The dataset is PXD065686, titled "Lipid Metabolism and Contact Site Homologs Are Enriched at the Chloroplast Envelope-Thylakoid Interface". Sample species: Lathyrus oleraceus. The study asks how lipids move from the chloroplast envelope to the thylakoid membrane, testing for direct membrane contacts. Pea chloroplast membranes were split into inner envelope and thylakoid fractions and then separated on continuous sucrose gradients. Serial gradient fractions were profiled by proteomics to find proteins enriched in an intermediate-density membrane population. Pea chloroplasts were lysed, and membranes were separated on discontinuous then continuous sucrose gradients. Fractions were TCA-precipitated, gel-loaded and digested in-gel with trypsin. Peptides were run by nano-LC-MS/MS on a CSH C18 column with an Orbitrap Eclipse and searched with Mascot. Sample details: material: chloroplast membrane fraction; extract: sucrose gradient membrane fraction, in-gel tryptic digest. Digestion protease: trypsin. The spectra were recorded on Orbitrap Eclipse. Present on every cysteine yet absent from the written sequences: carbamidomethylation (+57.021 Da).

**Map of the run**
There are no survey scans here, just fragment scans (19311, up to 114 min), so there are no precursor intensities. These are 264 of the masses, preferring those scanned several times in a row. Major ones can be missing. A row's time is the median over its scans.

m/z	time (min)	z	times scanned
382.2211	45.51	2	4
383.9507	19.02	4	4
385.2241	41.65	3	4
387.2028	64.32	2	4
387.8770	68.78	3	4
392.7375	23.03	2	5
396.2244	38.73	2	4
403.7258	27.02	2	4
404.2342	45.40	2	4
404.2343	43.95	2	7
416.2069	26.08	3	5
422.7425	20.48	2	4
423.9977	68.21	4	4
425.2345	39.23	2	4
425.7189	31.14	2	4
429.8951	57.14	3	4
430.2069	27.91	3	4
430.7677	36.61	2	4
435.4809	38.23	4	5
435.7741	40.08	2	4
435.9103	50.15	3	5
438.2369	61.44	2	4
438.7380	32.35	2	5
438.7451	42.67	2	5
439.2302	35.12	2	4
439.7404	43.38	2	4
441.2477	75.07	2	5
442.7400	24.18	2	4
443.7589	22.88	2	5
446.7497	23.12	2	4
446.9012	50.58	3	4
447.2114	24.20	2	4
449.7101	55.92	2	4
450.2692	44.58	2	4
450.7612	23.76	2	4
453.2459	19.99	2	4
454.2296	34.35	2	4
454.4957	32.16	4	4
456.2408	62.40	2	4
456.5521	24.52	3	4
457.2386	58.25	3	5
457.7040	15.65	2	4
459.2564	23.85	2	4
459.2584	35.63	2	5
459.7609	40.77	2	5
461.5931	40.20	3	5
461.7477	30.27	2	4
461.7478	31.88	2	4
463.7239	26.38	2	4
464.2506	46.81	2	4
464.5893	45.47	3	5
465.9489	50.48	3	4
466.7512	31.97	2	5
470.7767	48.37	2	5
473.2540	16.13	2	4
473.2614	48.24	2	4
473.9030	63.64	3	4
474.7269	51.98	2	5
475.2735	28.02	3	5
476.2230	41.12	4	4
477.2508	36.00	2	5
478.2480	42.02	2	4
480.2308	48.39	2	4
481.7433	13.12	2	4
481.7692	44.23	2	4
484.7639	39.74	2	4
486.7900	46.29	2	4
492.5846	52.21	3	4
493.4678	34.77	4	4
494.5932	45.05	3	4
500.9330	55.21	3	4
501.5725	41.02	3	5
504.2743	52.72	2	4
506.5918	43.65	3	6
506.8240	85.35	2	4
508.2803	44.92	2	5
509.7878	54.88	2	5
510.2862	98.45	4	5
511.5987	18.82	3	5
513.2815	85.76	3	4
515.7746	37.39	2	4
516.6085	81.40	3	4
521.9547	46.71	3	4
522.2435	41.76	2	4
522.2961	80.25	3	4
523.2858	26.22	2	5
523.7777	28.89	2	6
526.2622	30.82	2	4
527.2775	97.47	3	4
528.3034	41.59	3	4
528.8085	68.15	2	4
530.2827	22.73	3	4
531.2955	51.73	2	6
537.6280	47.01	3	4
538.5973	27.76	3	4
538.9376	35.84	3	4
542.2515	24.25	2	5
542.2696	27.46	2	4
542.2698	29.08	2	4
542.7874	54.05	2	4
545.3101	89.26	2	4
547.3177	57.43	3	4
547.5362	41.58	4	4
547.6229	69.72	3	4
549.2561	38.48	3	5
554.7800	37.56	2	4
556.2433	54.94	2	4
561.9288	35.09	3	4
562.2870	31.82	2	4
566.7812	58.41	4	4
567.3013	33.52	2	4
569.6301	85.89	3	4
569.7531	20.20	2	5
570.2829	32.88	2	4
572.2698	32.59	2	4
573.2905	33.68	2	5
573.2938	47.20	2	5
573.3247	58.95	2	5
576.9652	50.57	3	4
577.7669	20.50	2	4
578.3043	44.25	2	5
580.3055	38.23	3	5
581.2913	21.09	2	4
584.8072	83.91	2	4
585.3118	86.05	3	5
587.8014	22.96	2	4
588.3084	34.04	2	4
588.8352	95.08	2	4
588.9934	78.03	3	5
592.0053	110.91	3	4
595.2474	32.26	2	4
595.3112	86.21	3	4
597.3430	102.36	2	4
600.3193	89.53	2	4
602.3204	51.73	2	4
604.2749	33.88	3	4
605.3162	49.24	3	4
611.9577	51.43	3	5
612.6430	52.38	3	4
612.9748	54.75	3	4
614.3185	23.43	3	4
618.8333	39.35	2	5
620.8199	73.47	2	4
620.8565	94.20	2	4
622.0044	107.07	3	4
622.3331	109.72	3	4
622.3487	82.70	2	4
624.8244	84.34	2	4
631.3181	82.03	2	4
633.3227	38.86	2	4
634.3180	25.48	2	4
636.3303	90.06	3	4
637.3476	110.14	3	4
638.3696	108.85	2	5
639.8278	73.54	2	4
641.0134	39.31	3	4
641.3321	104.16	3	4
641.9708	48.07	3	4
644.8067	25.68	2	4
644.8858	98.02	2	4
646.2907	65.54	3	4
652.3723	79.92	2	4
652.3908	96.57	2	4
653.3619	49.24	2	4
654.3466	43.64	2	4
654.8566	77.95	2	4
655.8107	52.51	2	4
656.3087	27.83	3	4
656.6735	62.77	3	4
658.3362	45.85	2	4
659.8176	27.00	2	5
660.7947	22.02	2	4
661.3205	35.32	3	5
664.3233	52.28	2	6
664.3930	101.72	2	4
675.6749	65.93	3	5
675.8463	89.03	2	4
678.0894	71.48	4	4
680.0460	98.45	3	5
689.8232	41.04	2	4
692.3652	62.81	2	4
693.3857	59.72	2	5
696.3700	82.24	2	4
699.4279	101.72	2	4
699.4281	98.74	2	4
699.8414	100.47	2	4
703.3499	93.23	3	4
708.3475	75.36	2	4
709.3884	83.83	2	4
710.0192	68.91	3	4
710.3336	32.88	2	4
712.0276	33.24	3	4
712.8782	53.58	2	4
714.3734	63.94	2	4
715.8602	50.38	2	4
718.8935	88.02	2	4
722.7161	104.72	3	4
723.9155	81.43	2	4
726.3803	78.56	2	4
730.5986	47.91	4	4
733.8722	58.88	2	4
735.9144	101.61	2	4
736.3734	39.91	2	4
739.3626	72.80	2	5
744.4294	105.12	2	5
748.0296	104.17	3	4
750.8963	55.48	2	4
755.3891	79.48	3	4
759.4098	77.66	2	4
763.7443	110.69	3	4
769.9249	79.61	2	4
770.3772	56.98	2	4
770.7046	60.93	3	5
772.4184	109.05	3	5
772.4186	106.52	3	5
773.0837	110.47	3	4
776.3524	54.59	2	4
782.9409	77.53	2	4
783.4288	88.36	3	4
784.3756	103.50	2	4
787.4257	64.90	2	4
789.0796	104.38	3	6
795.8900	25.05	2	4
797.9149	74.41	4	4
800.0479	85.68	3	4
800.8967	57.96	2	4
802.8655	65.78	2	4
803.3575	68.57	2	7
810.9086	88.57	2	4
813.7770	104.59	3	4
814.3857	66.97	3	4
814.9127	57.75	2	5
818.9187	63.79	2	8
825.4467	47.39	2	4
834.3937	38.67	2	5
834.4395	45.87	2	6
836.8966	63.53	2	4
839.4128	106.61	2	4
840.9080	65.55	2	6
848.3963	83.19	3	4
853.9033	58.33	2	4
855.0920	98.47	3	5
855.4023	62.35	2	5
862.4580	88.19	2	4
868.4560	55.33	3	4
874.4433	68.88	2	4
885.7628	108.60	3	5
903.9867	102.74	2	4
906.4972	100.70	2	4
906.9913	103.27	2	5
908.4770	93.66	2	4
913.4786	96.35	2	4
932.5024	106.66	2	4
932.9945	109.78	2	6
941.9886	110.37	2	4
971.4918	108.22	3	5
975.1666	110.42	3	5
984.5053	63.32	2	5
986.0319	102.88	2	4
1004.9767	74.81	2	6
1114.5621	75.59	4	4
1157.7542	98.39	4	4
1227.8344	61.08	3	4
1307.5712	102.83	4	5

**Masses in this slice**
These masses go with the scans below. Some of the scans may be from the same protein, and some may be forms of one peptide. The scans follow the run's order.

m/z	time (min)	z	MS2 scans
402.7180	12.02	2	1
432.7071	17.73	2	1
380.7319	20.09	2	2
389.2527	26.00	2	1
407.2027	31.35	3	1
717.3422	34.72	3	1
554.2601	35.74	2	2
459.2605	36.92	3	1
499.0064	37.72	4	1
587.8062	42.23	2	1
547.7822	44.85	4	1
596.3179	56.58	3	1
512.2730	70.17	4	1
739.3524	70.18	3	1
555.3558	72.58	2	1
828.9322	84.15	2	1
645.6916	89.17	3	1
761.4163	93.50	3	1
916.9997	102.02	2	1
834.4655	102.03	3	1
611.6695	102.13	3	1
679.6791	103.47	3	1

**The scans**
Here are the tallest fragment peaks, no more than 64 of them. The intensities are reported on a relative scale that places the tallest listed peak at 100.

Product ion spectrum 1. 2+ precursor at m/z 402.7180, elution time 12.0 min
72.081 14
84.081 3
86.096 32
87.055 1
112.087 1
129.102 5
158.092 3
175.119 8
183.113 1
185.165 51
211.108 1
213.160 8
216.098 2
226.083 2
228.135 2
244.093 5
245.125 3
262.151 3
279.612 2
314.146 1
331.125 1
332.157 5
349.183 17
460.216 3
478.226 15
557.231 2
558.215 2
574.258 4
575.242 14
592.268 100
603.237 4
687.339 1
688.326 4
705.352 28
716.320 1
Interpreted peaks: y1 = 175.119, y2 = 262.151, y3 = 349.183, y4 = 478.226, y5 = 592.268, y6 = 705.352, b2 = 213.160, y1-NH3 = 158.092, y2-NH3 = 245.125, y3-NH3 = 332.157, y4-H2O = 460.216, y5-H2O = 574.258, y5-NH3 = 575.242, y6-H2O = 687.339, y6-NH3 = 688.326, a2 = 185.165, internal-NE-CO = 216.098, internal-NE-H2O = 226.083, internal-LN = 228.135, internal-NE = 244.093, internal-NES = 331.125, imm. V = 72.081, imm. L/I = 86.096, imm. N = 87.055, imm. R-NH3 = 112.087
What it could be:
1) VLNESSR: 90%
From: Uncharacterized protein (KIW84_071551, A0A9D4ZTV3)

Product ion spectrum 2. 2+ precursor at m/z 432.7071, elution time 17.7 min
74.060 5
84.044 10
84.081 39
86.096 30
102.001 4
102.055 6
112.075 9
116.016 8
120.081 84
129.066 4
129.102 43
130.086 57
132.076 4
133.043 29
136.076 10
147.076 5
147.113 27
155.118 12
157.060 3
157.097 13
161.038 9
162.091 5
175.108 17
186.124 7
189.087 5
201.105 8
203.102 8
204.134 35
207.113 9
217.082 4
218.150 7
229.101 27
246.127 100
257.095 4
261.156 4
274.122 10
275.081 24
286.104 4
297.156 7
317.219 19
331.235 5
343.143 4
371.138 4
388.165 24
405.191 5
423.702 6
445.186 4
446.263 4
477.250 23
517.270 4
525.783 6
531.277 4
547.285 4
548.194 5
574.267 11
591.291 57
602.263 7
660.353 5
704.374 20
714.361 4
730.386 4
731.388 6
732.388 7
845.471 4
Interpreted peaks: y1 = 147.113, y2 = 204.134, y3 = 317.219, y4 = 477.250, y5 = 591.291, y6 = 704.374, b2 = 274.122, b3 = 388.165, b4 = 548.194, y1-H2O = 129.102, y1-NH3 = 130.086, y2-H2O = 186.124, y5-NH3 = 574.267, b3-NH3 = 371.138, a1 = 133.043, a2 = 246.127, parent-H2O 2+ = 423.702, internal-NC = 275.081, internal-NCLG = 445.186, imm. K-NH3 = 84.081, imm. L/I = 86.096
What it could be:
1) CLNCLGK: 99%
From: Uncharacterized protein (KIW84_041391, A0A9D5AL90)

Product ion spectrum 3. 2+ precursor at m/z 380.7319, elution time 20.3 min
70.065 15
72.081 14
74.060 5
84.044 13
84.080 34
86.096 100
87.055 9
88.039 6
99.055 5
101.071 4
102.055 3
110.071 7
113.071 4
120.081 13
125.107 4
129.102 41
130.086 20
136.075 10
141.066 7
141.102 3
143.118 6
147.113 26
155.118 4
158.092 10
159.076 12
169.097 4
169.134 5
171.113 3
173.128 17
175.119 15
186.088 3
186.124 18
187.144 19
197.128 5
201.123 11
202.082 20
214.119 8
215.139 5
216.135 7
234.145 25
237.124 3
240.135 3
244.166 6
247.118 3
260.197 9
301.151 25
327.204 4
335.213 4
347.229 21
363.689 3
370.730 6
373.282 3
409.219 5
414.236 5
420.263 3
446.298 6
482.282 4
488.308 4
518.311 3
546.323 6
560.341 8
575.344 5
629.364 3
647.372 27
Interpreted peaks: y1 = 147.113, y2 = 234.145, y3 = 347.229, y4 = 446.298, y5 = 560.341, y6 = 647.372, b2 = 201.123, b4 = 414.236, y1-H2O = 129.102, y1-NH3 = 130.086, y2-H2O = 216.135, y4-NH3 2+ = 215.139, y6-H2O = 629.364, a2 = 173.128, internal-NV-CO = 186.124, internal-SN = 202.082, internal-NV = 214.119, internal-SNV = 301.151, internal-NVL = 327.204, imm. V = 72.081, imm. K-NH3 = 84.080, imm. L/I = 86.096, imm. N = 87.055
What it could be:
1) LSNVLSK: 90%
From: ADP,ATP carrier protein (KIW84_077087, A0A9D4W1I7)

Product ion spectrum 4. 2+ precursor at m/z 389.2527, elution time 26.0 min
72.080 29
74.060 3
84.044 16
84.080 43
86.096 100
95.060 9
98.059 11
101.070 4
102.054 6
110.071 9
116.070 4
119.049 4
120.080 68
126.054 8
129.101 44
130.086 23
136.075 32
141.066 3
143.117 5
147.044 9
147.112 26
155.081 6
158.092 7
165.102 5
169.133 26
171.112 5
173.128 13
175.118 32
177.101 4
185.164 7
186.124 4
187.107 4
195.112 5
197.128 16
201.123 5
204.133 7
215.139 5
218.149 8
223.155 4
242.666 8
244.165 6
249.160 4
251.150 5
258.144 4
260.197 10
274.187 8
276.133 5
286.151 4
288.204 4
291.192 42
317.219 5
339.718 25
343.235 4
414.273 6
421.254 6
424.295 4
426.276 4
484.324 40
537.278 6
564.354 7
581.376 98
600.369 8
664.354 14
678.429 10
Interpreted peaks: y1 = 175.118, y2 = 288.204, y4 = 484.324, y4 2+ = 242.666, y5 = 581.376, y5 2+ = 291.192, y6 = 678.429, y6 2+ = 339.718, b2 = 197.128, y1-NH3 = 158.092, y5-NH3 = 564.354, a2 = 169.133, internal-PP = 195.112, imm. V = 72.080, imm. L/I = 86.096
What it could be:
1) VPPPVIR: 98%
From: Probable glutamyl endopeptidase, chloroplastic (KIW84_030903, A0A9D5AUK0)

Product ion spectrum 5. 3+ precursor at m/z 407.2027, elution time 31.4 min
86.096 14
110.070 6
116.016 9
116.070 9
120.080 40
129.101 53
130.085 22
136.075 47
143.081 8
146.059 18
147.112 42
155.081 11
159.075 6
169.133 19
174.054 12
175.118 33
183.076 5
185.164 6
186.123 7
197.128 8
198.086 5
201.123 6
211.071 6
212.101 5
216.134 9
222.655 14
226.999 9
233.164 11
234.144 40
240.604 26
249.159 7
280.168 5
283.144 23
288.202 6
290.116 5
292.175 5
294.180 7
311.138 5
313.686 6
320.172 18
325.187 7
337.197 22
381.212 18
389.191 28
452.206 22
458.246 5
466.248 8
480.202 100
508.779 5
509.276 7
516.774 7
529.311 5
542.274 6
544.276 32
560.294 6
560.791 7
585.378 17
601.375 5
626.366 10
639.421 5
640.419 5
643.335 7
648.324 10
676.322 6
Interpreted peaks: y1 = 147.112, y2 = 234.144, y3 = 381.212, y4 = 544.276, b2 = 320.172, b3 = 480.202, b3 2+ = 240.604, b5 = 676.322, y1-H2O = 129.101, y1-NH3 = 130.085, y2-H2O = 216.134, a2 = 292.175, a3 = 452.206, a5 = 648.324, internal-PV-CO = 169.133, internal-PV = 197.128, internal-YF-CO = 283.144, internal-YF = 311.138, imm. F = 120.080, imm. Y = 136.075
What it could be:
1) RYCPVYFSK: 99%
From: Protein TIC 22, chloroplastic (TIC22, Q9ZST9)

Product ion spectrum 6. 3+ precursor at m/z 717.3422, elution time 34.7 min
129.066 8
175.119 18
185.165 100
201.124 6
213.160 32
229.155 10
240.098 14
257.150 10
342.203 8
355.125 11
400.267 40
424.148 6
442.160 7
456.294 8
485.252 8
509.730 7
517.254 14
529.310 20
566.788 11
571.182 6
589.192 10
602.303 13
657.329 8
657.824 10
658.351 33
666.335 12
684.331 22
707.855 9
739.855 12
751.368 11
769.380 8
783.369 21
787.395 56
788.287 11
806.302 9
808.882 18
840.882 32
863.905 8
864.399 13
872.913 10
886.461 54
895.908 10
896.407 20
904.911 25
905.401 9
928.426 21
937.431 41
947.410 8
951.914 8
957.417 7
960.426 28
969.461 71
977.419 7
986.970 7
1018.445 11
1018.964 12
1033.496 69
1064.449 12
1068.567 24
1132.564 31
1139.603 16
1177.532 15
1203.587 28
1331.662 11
Interpreted peaks: y1 = 175.119, y3 = 400.267, y4 = 529.310, y5 = 658.351, y6 = 787.395, y7 = 886.461, y8 = 1033.496, y8 2+ = 517.254, y9 = 1132.564, y9 2+ = 566.788, y10 2+ = 602.303, y11 = 1331.662, y11 2+ = 666.335, y12 2+ = 739.855, y13 2+ = 783.369, y14 2+ = 840.882, y15 2+ = 904.911, y17 2+ = 1018.964, b2 = 213.160, b3 = 342.203, b8 = 947.410, b9 = 1018.445, y6-H2O = 769.380, y8-CH4SO 2+ = 485.252, y9-CH4SO = 1068.567, y10-CH4SO = 1139.603, y11-H2O 2+ = 657.329, y11-NH3 2+ = 657.824, y12-CH4SO 2+ = 707.855, y13-CH4SO 2+ = 751.368, y14-CH4SO 2+ = 808.882, y15-CH4SO 2+ = 872.913, y15-H2O 2+ = 895.908, y15-NH3 2+ = 896.407, y16-H2O 2+ = 960.426, y17-CH4SO 2+ = 986.970, a2 = 185.165
What it could be:
1) LVEQDSM[Oxidation]QAVM[Oxidation]VEEEPKR: 99%
From: Septum site-determining protein minD chloroplastic (KIW84_012691, A0A9D5GWZ4)

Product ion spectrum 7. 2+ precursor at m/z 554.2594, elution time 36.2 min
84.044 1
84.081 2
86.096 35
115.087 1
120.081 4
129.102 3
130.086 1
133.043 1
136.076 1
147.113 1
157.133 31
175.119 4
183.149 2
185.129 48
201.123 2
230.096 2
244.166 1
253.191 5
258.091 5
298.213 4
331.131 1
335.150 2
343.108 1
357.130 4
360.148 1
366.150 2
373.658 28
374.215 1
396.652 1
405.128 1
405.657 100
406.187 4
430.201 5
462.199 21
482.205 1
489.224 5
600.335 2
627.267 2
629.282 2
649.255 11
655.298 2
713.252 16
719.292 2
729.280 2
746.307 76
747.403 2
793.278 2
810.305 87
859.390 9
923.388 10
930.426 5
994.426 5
Interpreted peaks: y1 = 175.119, y2 = 335.150, y3 = 406.187, y5 = 713.252, y5 2+ = 357.130, y6 = 810.305, y6 2+ = 405.657, y7 = 923.388, y7 2+ = 462.199, y8 = 994.426, b2 = 185.129, b3 = 298.213, y4-CH4SO = 489.224, y5-CH4SO = 649.255, y6-CH4SO = 746.307, y6-NH3 = 793.278, y6-CH4SO 2+ = 373.658, y7-CH4SO = 859.390, y7-CH4SO 2+ = 430.201, y8-CH4SO = 930.426, a2 = 157.133, internal-PC-CO = 230.096, internal-PC = 258.091, internal-PCM[Oxidation] = 405.128, imm. L/I = 86.096, imm. C(cam) = 133.043
What it could be:
1) IALPCM[Oxidation]ACR: 99%
From: Uncharacterized protein (KIW84_041391, A0A9D5AL90)

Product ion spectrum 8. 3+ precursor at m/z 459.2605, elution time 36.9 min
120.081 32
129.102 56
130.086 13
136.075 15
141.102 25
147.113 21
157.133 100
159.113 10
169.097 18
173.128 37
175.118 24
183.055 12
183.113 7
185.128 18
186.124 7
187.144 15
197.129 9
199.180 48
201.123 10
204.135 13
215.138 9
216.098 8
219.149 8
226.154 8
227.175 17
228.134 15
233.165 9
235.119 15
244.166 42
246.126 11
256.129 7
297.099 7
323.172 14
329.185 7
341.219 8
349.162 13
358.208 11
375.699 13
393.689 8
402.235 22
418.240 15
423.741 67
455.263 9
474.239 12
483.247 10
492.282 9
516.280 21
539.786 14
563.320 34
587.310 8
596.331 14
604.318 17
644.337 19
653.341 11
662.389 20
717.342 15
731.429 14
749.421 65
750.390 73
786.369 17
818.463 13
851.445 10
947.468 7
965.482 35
Interpreted peaks: y1 = 147.113, y2 = 204.135, y4 = 402.235, y5 = 516.280, y6 = 653.341, y7 = 750.390, y7 2+ = 375.699, y8 = 851.445, y9 = 965.482, y9 2+ = 483.247, y10 2+ = 539.786, y11 2+ = 596.331, b2 = 185.128, y1-H2O = 129.102, y1-NH3 = 130.086, y2-H2O = 186.124, y9-H2O = 947.468, y9-H2O 2+ = 474.239, a2 = 157.133, internal-LNT = 329.185, internal-LLN = 341.219, internal-PHN = 349.162
What it could be:
1) AILLNTPHNPTGK: 99%
From: Aminotransferase class I/classII large domain-containing protein (KIW84_053899, A0A9D4WRM8)
Looks chimeric with: APSVATFPK (2+), giving b2 = 169.097, y2 = 244.166, b3 = 256.129, y4 = 492.282, y5 = 563.320, y6 = 662.389, y7 = 749.421

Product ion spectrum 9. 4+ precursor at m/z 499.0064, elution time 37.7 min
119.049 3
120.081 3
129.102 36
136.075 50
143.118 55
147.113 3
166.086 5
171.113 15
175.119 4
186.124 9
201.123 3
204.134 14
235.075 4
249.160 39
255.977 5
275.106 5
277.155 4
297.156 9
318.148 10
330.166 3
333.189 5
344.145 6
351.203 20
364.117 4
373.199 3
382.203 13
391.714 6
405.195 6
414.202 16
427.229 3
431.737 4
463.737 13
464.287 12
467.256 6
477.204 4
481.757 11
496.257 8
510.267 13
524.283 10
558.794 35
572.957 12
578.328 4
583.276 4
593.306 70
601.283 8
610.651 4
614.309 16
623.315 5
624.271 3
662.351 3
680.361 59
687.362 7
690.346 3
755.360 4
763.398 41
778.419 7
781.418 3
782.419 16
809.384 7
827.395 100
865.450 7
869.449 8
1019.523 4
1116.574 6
Interpreted peaks: y1 = 175.119, y3 = 333.189, y4 = 496.257, y5 = 593.306, y5 2+ = 297.156, y7 = 778.419, y8 = 865.450, y9 2+ = 481.757, y10 = 1019.523, y10 2+ = 510.267, y11 = 1116.574, y11 2+ = 558.794, y12 2+ = 623.315, y13 2+ = 687.362, y16 3+ = 572.957, y17 3+ = 610.651, b2 = 277.155, y12-H2O 2+ = 614.309, a2 = 249.160, internal-IDD = 344.145, internal-PGPSGK = 524.283, imm. Y = 136.075
What it could be:
1) YIDDLKEPGPSGKPYSAR: 99%
From: Fructose-1,6-bisphosphatase, chloroplastic (FBP, P46275)

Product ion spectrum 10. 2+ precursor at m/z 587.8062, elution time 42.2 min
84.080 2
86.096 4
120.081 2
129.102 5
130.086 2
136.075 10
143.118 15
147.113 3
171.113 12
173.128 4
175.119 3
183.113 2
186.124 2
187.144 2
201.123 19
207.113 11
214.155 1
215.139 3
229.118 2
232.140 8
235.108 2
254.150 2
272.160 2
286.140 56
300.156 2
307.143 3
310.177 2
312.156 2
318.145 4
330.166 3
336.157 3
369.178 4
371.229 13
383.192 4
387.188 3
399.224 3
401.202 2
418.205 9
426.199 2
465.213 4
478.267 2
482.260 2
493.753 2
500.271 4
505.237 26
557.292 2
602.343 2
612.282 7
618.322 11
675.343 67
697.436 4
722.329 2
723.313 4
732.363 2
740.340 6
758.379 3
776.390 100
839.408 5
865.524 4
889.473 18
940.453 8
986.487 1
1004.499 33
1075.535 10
Interpreted peaks: y1 = 175.119, y2 = 232.140, y4 = 418.205, y5 = 505.237, y6 = 618.322, y7 = 675.343, y8 = 776.390, y9 = 889.473, y10 = 1004.499, y11 = 1075.535, b2 = 171.113, b3 = 286.140, b4 = 399.224, b5 = 500.271, b6 = 557.292, y8-H2O = 758.379, y10-H2O = 986.487, y10-H2O 2+ = 493.753, b5-H2O = 482.260, a2 = 143.118, a4 = 371.229, internal-LS-CO = 173.128, internal-LS-H2O = 183.113, internal-IT-CO = 187.144, internal-LS = 201.123, internal-IT = 215.139, internal-DI = 229.118, internal-ITG-H2O = 254.150, internal-ITG = 272.160, internal-ADI = 300.156, internal-DIT-H2O = 312.156, internal-DIT = 330.166, internal-DITG = 387.188, internal-ADIT = 401.202, imm. L/I = 86.096
What it could be:
1) VADITGLSGEGR: 99%
From: Acyl-[acyl-carrier-protein] desaturase (KIW84_073101, A0A9D4ZWV4)
Looks chimeric with: AYTVQFGTCK (2+), giving y1 = 147.113, b2 = 235.108, y2 = 307.143, b3 = 336.157, y4 = 465.213, y5 = 612.282, y6 = 740.340, y7 = 839.408, y8 = 940.453

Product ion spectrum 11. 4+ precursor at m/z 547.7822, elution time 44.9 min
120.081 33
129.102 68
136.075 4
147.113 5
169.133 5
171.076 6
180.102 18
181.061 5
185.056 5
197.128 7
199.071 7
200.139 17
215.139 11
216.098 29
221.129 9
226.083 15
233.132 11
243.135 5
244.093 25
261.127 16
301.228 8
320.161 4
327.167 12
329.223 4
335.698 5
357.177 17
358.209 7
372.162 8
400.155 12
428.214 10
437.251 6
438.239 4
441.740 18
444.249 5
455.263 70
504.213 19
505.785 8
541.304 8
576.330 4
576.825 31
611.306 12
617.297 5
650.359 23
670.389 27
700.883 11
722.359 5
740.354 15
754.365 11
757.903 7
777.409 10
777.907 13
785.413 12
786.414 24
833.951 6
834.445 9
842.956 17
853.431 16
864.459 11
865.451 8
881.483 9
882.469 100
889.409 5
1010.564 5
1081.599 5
Interpreted peaks: y1 = 147.113, y3 = 358.209, y4 = 455.263, y6 = 670.389, y6 2+ = 335.698, y7 = 785.413, y8 = 882.469, y8 2+ = 441.740, y9 = 1010.564, y9 2+ = 505.785, y10 = 1081.599, y10 2+ = 541.304, y11 2+ = 576.825, y12 2+ = 650.359, y13 2+ = 700.883, y14 2+ = 757.903, y15 2+ = 786.414, y16 2+ = 842.956, b2 = 244.093, b3 = 357.177, b4 = 504.213, b5 = 617.297, b8 = 889.409, y1-H2O = 129.102, y4-H2O = 437.251, y4-NH3 = 438.239, y8-H2O = 864.459, y8-NH3 = 865.451, y15-H2O 2+ = 777.409, y15-NH3 2+ = 777.907, y16-H2O 2+ = 833.951, y16-NH3 2+ = 834.445, b2-H2O = 226.083, a2 = 216.098, internal-AK = 200.139, internal-EL-CO = 215.139, internal-LM[Oxidation]-CO = 233.132, internal-EL = 243.135, internal-LM[Oxidation] = 261.127, internal-TFA = 320.161, internal-KPN[Deamidated]S = 428.214, imm. F = 120.081
What it could be:
1) NELM[Oxidation]LGNTFAAKPN[Deamidated]SKPPNK: 99%
From: Tocopherol cyclase (KIW84_050747, A0A9D5ACW0)

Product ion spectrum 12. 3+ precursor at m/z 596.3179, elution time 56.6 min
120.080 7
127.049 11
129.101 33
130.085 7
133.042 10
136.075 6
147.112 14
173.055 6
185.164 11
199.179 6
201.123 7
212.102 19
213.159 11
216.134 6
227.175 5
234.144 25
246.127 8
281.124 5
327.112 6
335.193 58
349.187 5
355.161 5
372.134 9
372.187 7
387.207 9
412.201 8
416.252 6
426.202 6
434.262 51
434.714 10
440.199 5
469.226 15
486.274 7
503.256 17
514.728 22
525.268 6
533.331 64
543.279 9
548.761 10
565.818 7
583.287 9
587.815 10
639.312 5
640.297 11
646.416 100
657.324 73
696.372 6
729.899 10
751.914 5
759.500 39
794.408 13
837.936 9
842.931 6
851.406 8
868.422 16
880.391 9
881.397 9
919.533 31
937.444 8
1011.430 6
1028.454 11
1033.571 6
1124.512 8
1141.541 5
Interpreted peaks: y1 = 147.112, y2 = 234.144, y3 = 335.193, y4 = 434.262, y5 = 533.331, y6 = 646.416, y7 = 759.500, y8 = 919.533, y9 = 1033.571, y10 2+ = 565.818, b2 = 173.055, b5 = 543.279, b6 = 657.324, b8 = 868.422, b8 2+ = 434.714, b9 = 1028.454, b9 2+ = 514.728, b10 = 1141.541, y1-H2O = 129.101, y1-NH3 = 130.085, y2-H2O = 216.134, y4-H2O = 416.252, b5-H2O = 525.268, b6-H2O = 639.312, b6-NH3 = 640.297, b8-NH3 2+ = 426.202, b9-NH3 = 1011.430, b10-NH3 = 1124.512, internal-LV-CO = 185.164, internal-LL-CO = 199.179, internal-VT = 201.123, internal-NP = 212.102, internal-LV = 213.159, internal-LL = 227.175, internal-PNC = 372.134, internal-KEN = 372.187, internal-CLL = 387.207, internal-CLLV = 486.274, imm. C(cam) = 133.042
What it could be:
1) GDIKENPNCLLVVTSK: 99%
From: Embryogenesis-associated protein emb8 (KIW84_075012, A0A9D4VTU9)

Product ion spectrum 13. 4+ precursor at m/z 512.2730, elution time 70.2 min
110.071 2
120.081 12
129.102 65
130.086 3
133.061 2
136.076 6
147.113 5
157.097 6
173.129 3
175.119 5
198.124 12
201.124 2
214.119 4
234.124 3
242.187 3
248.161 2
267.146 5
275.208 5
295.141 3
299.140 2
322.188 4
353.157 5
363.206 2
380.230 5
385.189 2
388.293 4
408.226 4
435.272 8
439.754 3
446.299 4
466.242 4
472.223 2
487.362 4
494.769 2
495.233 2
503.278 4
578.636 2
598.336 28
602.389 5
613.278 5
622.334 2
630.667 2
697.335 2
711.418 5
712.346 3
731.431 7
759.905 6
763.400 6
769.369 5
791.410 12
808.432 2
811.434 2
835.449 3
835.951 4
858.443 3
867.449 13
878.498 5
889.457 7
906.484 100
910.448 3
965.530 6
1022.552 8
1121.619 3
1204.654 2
Interpreted peaks: y1 = 147.113, y2 = 275.208, y3 = 388.293, y4 = 487.362, y5 = 602.389, y6 = 731.431, y7 = 878.498, y7 2+ = 439.754, y8 = 965.530, y9 = 1022.552, y10 = 1121.619, y13 2+ = 759.905, y15 2+ = 867.449, y15 3+ = 578.636, y17 3+ = 630.667, b2 = 157.097, b3 = 214.119, y1-NH3 = 130.086, y11-CH4SO = 1204.654, y15-CH4SO 2+ = 835.449, y15-H2O 2+ = 858.443, a2 = 129.102, internal-SQH = 353.157, internal-SQHI = 466.242, imm. H = 110.071, imm. F = 120.081, y15-CH4SO 2+ isotope = 835.951
What it could be:
1) GVGVSQHIM[Oxidation]VGSFEDVLKK: 99%
From: Protein TIC 22, chloroplastic (TIC22, Q9ZST9)

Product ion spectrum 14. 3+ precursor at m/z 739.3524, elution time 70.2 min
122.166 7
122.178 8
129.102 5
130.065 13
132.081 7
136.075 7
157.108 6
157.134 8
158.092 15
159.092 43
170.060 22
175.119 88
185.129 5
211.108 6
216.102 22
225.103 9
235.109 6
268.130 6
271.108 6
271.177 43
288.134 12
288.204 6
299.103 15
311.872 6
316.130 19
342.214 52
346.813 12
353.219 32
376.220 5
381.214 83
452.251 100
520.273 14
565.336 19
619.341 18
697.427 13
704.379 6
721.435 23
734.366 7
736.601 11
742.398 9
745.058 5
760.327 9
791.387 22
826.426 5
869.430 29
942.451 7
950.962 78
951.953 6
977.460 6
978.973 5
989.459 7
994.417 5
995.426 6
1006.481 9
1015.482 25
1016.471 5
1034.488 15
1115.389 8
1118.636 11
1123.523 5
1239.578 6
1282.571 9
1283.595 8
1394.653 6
Interpreted peaks: y3 = 376.220, y5 = 520.273, y6 = 619.341, y7 = 734.366, y8 = 791.387, y9 = 977.460, y10 = 1034.488, y16 2+ = 869.430, y17 2+ = 950.962, y18 2+ = 1015.482, b2 = 316.130, b10 = 1239.578, y1-H2O = 129.102, y10-H2O = 1016.471, y17-NH3 2+ = 942.451, y18-H2O 2+ = 1006.481, a2 = 288.134, imm. Y = 136.075, imm. W = 159.092
What it could be:
1) WEYSTRPVYGWGDVGSTQK: 99%
From: Tocopherol cyclase (KIW84_050747, A0A9D5ACW0)

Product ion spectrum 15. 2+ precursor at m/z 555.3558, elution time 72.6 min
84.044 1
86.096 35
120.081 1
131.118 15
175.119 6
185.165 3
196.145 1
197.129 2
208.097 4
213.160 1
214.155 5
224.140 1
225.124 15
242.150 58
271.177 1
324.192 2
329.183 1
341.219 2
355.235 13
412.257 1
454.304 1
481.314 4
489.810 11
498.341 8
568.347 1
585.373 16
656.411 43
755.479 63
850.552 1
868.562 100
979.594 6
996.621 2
Interpreted peaks: y1 = 175.119, y4 = 498.341, y5 = 585.373, y6 = 656.411, y7 = 755.479, y8 = 868.562, y9 = 996.621, b2 = 242.150, b3 = 355.235, b4 = 454.304, y2-NH3 = 271.177, y4-NH3 = 481.314, y5-NH3 = 568.347, y8-H2O = 850.552, y9-NH3 = 979.594, y9-H2O 2+ = 489.810, b2-H2O = 224.140, b2-NH3 = 225.124, a2 = 214.155, internal-IV-CO = 185.165, internal-IV = 213.160, internal-QIV = 341.219, internal-QIVA = 412.257, imm. Q-NH3 = 84.044, imm. L/I = 86.096
What it could be:
1) IQIVASPLIR: 99%
From: PsbP domain-containing protein 6 (KIW84_032724, A0A9D4XYQ7)

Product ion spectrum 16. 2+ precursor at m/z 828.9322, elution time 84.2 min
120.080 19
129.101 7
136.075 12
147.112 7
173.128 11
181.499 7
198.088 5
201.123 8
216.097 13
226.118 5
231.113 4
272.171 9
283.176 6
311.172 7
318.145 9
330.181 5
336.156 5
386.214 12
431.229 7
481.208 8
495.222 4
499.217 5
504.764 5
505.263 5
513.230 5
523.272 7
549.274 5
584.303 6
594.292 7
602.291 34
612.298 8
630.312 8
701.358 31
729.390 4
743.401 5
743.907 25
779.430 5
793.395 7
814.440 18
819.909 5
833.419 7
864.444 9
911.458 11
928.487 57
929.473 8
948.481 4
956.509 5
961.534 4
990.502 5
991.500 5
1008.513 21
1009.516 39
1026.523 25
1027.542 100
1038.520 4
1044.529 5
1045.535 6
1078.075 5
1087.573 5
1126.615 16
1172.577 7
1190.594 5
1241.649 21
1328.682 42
Interpreted peaks: y2 = 272.171, y3 = 386.214, y5 = 602.291, y6 = 701.358, y7 = 814.440, y8 = 928.487, y9 = 1027.542, y10 = 1126.615, y11 = 1241.649, y12 = 1328.682, b3 = 216.097, b7 = 630.312, b8 = 729.390, b10 = 956.509, y8-NH3 = 911.458, b3-H2O = 198.088, b4-H2O = 311.172, b6-H2O = 513.230, b7-H2O = 612.298, internal-SI-CO = 173.128, internal-SI = 201.123
What it could be:
1) GASISDVVNLVSENPR: 99%
From: mTERF protein (KIW84_014245, A0A9D5BML4)

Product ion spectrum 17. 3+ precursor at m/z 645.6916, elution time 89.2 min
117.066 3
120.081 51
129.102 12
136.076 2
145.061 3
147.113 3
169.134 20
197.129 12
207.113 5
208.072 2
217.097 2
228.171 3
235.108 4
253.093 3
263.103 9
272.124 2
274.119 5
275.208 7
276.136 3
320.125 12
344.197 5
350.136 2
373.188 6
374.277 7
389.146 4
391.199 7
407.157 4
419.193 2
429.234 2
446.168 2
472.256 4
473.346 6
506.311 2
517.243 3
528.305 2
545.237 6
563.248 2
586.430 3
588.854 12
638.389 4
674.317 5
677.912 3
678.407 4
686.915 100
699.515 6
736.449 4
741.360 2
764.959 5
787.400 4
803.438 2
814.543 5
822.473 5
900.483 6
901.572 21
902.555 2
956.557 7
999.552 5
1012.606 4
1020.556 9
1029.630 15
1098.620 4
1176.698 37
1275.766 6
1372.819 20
Interpreted peaks: y1 = 147.113, y2 = 275.208, y3 = 374.277, y4 = 473.346, y5 = 586.430, y6 = 699.515, y7 = 814.543, y8 = 901.572, y9 = 1029.630, y10 = 1176.698, y10 2+ = 588.854, y11 = 1275.766, y11 2+ = 638.389, y12 = 1372.819, y12 2+ = 686.915, y13 2+ = 736.449, y14 2+ = 764.959, y15 2+ = 822.473, b2 = 145.061, b4 = 407.157, b6 = 563.248, y1-H2O = 129.102, y9-NH3 = 1012.606, y9-H2O 2+ = 506.311, y12-H2O 2+ = 677.912, y12-NH3 2+ = 678.407, b3-H2O = 274.119, b4-H2O = 389.146, b5-H2O = 446.168, b6-H2O = 545.237, b8-H2O = 741.360, a2 = 117.066, internal-VP-CO = 169.134, internal-VP = 197.129, internal-SF-CO = 207.113, internal-SF-H2O = 217.097, internal-VK = 228.171, internal-SF = 235.108, internal-FD = 263.103, internal-DGV = 272.124, internal-FQ = 276.136, internal-FDG = 320.125, internal-PVF = 344.197, internal-SFD = 350.136, internal-FDGV = 419.193, internal-SDLL = 429.234, internal-PVFQ = 472.256, internal-PVFQSD = 674.317, imm. F = 120.081
What it could be:
1) GSFDGVPVFQSDLLVVKK: 99%
From: Protein TIC 22, chloroplastic (TIC22, Q9ZST9)

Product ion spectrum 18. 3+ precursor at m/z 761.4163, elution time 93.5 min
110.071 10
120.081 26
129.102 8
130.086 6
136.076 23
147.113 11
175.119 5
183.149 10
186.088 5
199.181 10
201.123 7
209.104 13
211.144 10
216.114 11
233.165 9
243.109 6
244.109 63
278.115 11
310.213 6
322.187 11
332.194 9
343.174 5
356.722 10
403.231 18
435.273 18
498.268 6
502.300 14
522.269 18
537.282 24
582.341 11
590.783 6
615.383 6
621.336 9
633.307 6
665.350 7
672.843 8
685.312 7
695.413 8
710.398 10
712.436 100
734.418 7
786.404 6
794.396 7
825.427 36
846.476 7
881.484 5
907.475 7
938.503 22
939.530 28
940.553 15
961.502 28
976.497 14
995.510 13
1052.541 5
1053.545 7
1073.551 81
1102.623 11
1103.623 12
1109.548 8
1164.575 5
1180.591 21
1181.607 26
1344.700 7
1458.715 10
Interpreted peaks: y1 = 147.113, y3 = 332.194, y4 = 403.231, y5 = 502.300, y6 = 615.383, y7 = 712.436, y7 2+ = 356.722, y10 = 1102.623, b2 = 209.104, b3 = 322.187, b4 = 435.273, b5 = 582.341, b6 = 710.398, b7 = 825.427, b8 = 938.503, b9 2+ = 498.268, b10 = 1052.541, y1-H2O = 129.102, y1-NH3 = 130.086, y2-NH3 = 201.123, y7-NH3 = 695.413, internal-IP-CO = 183.149, internal-GQ = 186.088, internal-IP = 211.144, internal-GGQ = 243.109, internal-YN = 278.115, internal-PLV = 310.213, imm. H = 110.071, imm. F = 120.081, imm. Y = 136.076, b10 isotope = 1053.545, y10 isotope = 1103.623
What it could be:
1) HALLFQDIGGQYNIPLVANAK: 99%
From: Embryogenesis-associated protein emb8 (KIW84_075012, A0A9D4VTU9)
Looks chimeric with: QLVASGKPDSFSGEFLVPSYR (3+), giving y1 = 175.119, y4 = 522.269, y5 = 621.336, y6 = 734.418, y7 = 881.484

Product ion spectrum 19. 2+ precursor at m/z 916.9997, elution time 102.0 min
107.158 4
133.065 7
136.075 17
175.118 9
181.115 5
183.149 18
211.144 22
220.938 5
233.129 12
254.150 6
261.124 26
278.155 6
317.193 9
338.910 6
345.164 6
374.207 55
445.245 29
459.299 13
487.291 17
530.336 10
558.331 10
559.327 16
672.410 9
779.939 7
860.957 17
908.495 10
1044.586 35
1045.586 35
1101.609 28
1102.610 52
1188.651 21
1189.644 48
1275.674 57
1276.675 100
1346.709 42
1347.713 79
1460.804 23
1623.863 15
Interpreted peaks: y1 = 175.118, y3 = 317.193, y5 = 559.327, y6 = 672.410, y10 = 1044.586, y11 = 1101.609, y12 = 1188.651, y13 = 1275.674, y14 = 1346.709, b2 = 211.144, b3 = 374.207, b4 = 487.291, b5 = 558.331, a2 = 183.149, a4 = 459.299, a5 = 530.336, parent-NH3 2+ = 908.495, internal-PY-CO = 233.129, internal-PY = 261.124, internal-PYLA = 445.245, imm. Y = 136.075, y10 isotope = 1045.586
What it could be:
1) LPYLASSGPGFALLEAAR: 99%
From: AB hydrolase-1 domain-containing protein (KIW84_077015, A0A9D4VZR7)

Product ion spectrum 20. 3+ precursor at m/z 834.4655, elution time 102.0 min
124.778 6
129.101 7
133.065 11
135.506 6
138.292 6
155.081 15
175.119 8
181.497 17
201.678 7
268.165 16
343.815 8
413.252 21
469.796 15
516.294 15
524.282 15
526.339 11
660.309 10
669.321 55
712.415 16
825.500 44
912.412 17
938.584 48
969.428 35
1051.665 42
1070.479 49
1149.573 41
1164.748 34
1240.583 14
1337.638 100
Interpreted peaks: y1 = 175.119, y4 = 524.282, y8 = 912.412, y9 = 969.428, y10 = 1070.479, y12 = 1240.583, y13 = 1337.638, y13 2+ = 669.321, b5 = 516.294, b8 = 825.500, b8 2+ = 413.252, b9 = 938.584, b9 2+ = 469.796, b10 = 1051.665, b10 2+ = 526.339, b11 = 1164.748, internal-PG = 155.081, internal-LPG = 268.165
What it could be:
1) LPPHAPLVILLPGLTGGSEDSYVR: 90%
From: Embryogenesis-associated protein emb8 (KIW84_075012, A0A9D4VTU9)

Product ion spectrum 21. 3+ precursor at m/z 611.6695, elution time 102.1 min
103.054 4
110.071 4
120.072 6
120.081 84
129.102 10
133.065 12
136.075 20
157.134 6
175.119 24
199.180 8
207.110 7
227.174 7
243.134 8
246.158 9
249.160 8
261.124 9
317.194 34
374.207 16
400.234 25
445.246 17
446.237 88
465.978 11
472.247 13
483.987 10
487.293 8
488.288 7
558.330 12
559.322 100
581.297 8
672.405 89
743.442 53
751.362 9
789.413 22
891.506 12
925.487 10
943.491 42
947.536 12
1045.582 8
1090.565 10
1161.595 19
The same neutral mass as scan 19, in a different charge state and at about the same time. Shared peaks include that scan's b3, b4, b5, y1, y3, y5 and y6.
Interpreted peaks: y1 = 175.119, y2 = 246.158, y3 = 317.194, y4 = 446.237, y5 = 559.322, y6 = 672.405, y7 = 743.442, y9 = 947.536, b3 = 374.207, b4 = 487.293, b5 = 558.330, b8 = 789.413, b10 = 943.491, b11 = 1090.565, b12 = 1161.595, b10-H2O = 925.487, internal-LL-CO = 199.180, internal-LL = 227.174, internal-LE = 243.134, internal-PY = 261.124, internal-PYLA = 445.246, imm. F = 120.081, imm. Y = 136.075
What it could be:
1) LPYLASSGPGFALLEAAR: 99%
From: AB hydrolase-1 domain-containing protein (KIW84_077015, A0A9D4VZR7)

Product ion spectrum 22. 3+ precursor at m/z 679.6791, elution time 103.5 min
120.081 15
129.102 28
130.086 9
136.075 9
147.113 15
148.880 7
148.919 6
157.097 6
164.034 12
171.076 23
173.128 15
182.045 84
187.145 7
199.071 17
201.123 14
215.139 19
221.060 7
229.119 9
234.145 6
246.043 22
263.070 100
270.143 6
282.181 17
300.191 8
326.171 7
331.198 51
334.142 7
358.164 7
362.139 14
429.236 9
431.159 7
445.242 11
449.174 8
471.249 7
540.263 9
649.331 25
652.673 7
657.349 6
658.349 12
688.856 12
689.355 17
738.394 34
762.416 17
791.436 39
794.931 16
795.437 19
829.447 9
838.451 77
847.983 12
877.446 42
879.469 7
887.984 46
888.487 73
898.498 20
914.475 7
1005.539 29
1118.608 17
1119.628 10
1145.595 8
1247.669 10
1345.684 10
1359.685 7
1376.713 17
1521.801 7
Interpreted peaks: y1 = 147.113, y2 = 234.145, y3 = 331.198, y4 = 445.242, y6 = 649.331, y7 = 762.416, y8 = 877.446, y9 = 1005.539, y11 = 1247.669, y12 = 1376.713, y12 2+ = 688.856, y13 2+ = 738.394, y14 2+ = 794.931, y15 2+ = 838.451, y16 2+ = 887.984, b2 = 263.070, b3 = 362.139, b4 = 449.174, y1-H2O = 129.102, y1-NH3 = 130.086, y3-H2O 2+ = 157.097, y12-NH3 = 1359.685, y15-H2O 2+ = 829.447, y16-NH3 2+ = 879.469, b2-CH4SO = 199.071, b4-H2O = 431.159, a3 = 334.142, parent-CH4SO 3+ = 658.349, internal-SL-CO = 173.128, internal-SL = 201.123, internal-VE = 229.119, internal-VSL-H2O = 282.181, internal-VSL = 300.191, internal-VEE = 358.164, internal-SLVE = 429.236, internal-LVEE = 471.249, imm. F = 120.081, y12 2+ isotope = 689.355, y14 2+ isotope = 795.437, y16 2+ isotope = 888.487
What it could be:
1) DM[Oxidation]VSLVEELKDLGFNPSK: 99%
From: mTERF protein (KIW84_014245, A0A9D5BML4)

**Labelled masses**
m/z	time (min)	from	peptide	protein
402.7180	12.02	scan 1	VLNESSR	Uncharacterized protein (A0A9D4ZTV3)
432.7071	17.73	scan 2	CLNCLGK	Uncharacterized protein (A0A9D5AL90)
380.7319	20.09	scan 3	LSNVLSK	ADP,ATP carrier protein (A0A9D4W1I7)
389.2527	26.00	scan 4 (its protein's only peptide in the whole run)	VPPPVIR	Probable glutamyl endopeptidase, chloroplastic (A0A9D5AUK0) (rests on one peptide)
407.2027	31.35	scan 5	RYCPVYFSK	TIC22
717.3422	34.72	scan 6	LVEQDSM[Oxidation]QAVM[Oxidation]VEEEPKR	Septum site-determining protein minD chloroplastic (A0A9D5GWZ4)
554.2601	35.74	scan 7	IALPCM[Oxidation]ACR	Uncharacterized protein (A0A9D5AL90)
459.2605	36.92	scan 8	AILLNTPHNPTGK	Aminotransferase class I/classII large domain-containing protein (A0A9D4WRM8)
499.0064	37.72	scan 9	YIDDLKEPGPSGKPYSAR	FBP
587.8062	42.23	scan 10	VADITGLSGEGR	Acyl-[acyl-carrier-protein] desaturase (A0A9D4ZWV4)
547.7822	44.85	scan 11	NELM[Oxidation]LGNTFAAKPN[Deamidated]SKPPNK	Tocopherol cyclase (A0A9D5ACW0)
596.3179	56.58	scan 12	GDIKENPNCLLVVTSK	Embryogenesis-associated protein emb8 (A0A9D4VTU9)
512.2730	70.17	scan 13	GVGVSQHIM[Oxidation]VGSFEDVLKK	TIC22
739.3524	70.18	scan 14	WEYSTRPVYGWGDVGSTQK	Tocopherol cyclase (A0A9D5ACW0)
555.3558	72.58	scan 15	IQIVASPLIR	PsbP domain-containing protein 6 (A0A9D4XYQ7)
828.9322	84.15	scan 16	GASISDVVNLVSENPR	mTERF protein (A0A9D5BML4)
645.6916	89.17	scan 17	GSFDGVPVFQSDLLVVKK	TIC22
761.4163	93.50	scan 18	HALLFQDIGGQYNIPLVANAK	Embryogenesis-associated protein emb8 (A0A9D4VTU9)
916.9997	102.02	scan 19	LPYLASSGPGFALLEAAR	AB hydrolase-1 domain-containing protein (A0A9D4VZR7)
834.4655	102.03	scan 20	LPPHAPLVILLPGLTGGSEDSYVR	Embryogenesis-associated protein emb8 (A0A9D4VTU9)
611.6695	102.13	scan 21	LPYLASSGPGFALLEAAR	AB hydrolase-1 domain-containing protein (A0A9D4VZR7)
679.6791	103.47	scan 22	DM[Oxidation]VSLVEELKDLGFNPSK	mTERF protein (A0A9D5BML4)

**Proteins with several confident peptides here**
- Scans 2 and 7: 2 peptides of Uncharacterized protein (KIW84_041391, A0A9D5AL90). These scans cover residues 47-55 and 98-104 of its 107 residues.
- Scans 5, 13 and 17: 3 peptides of Protein TIC 22, chloroplastic (TIC22, Q9ZST9). These scans cover residues 158-175, 179-187 and 203-221 of its 252 residues.
- Scans 11 and 14: 2 peptides of Tocopherol cyclase (KIW84_050747, A0A9D5ACW0). These scans cover residues 169-188 and 231-249 of its 491 residues.
- Scans 12, 18 and 20: 3 peptides of Embryogenesis-associated protein emb8 (KIW84_075012, A0A9D4VTU9). These scans cover residues 132-155, 278-298 and 356-371 of its 427 residues.
- Scans 16 and 22: 2 peptides of mTERF protein (KIW84_014245, A0A9D5BML4). These scans cover residues 142-157 and 232-249 of its 401 residues.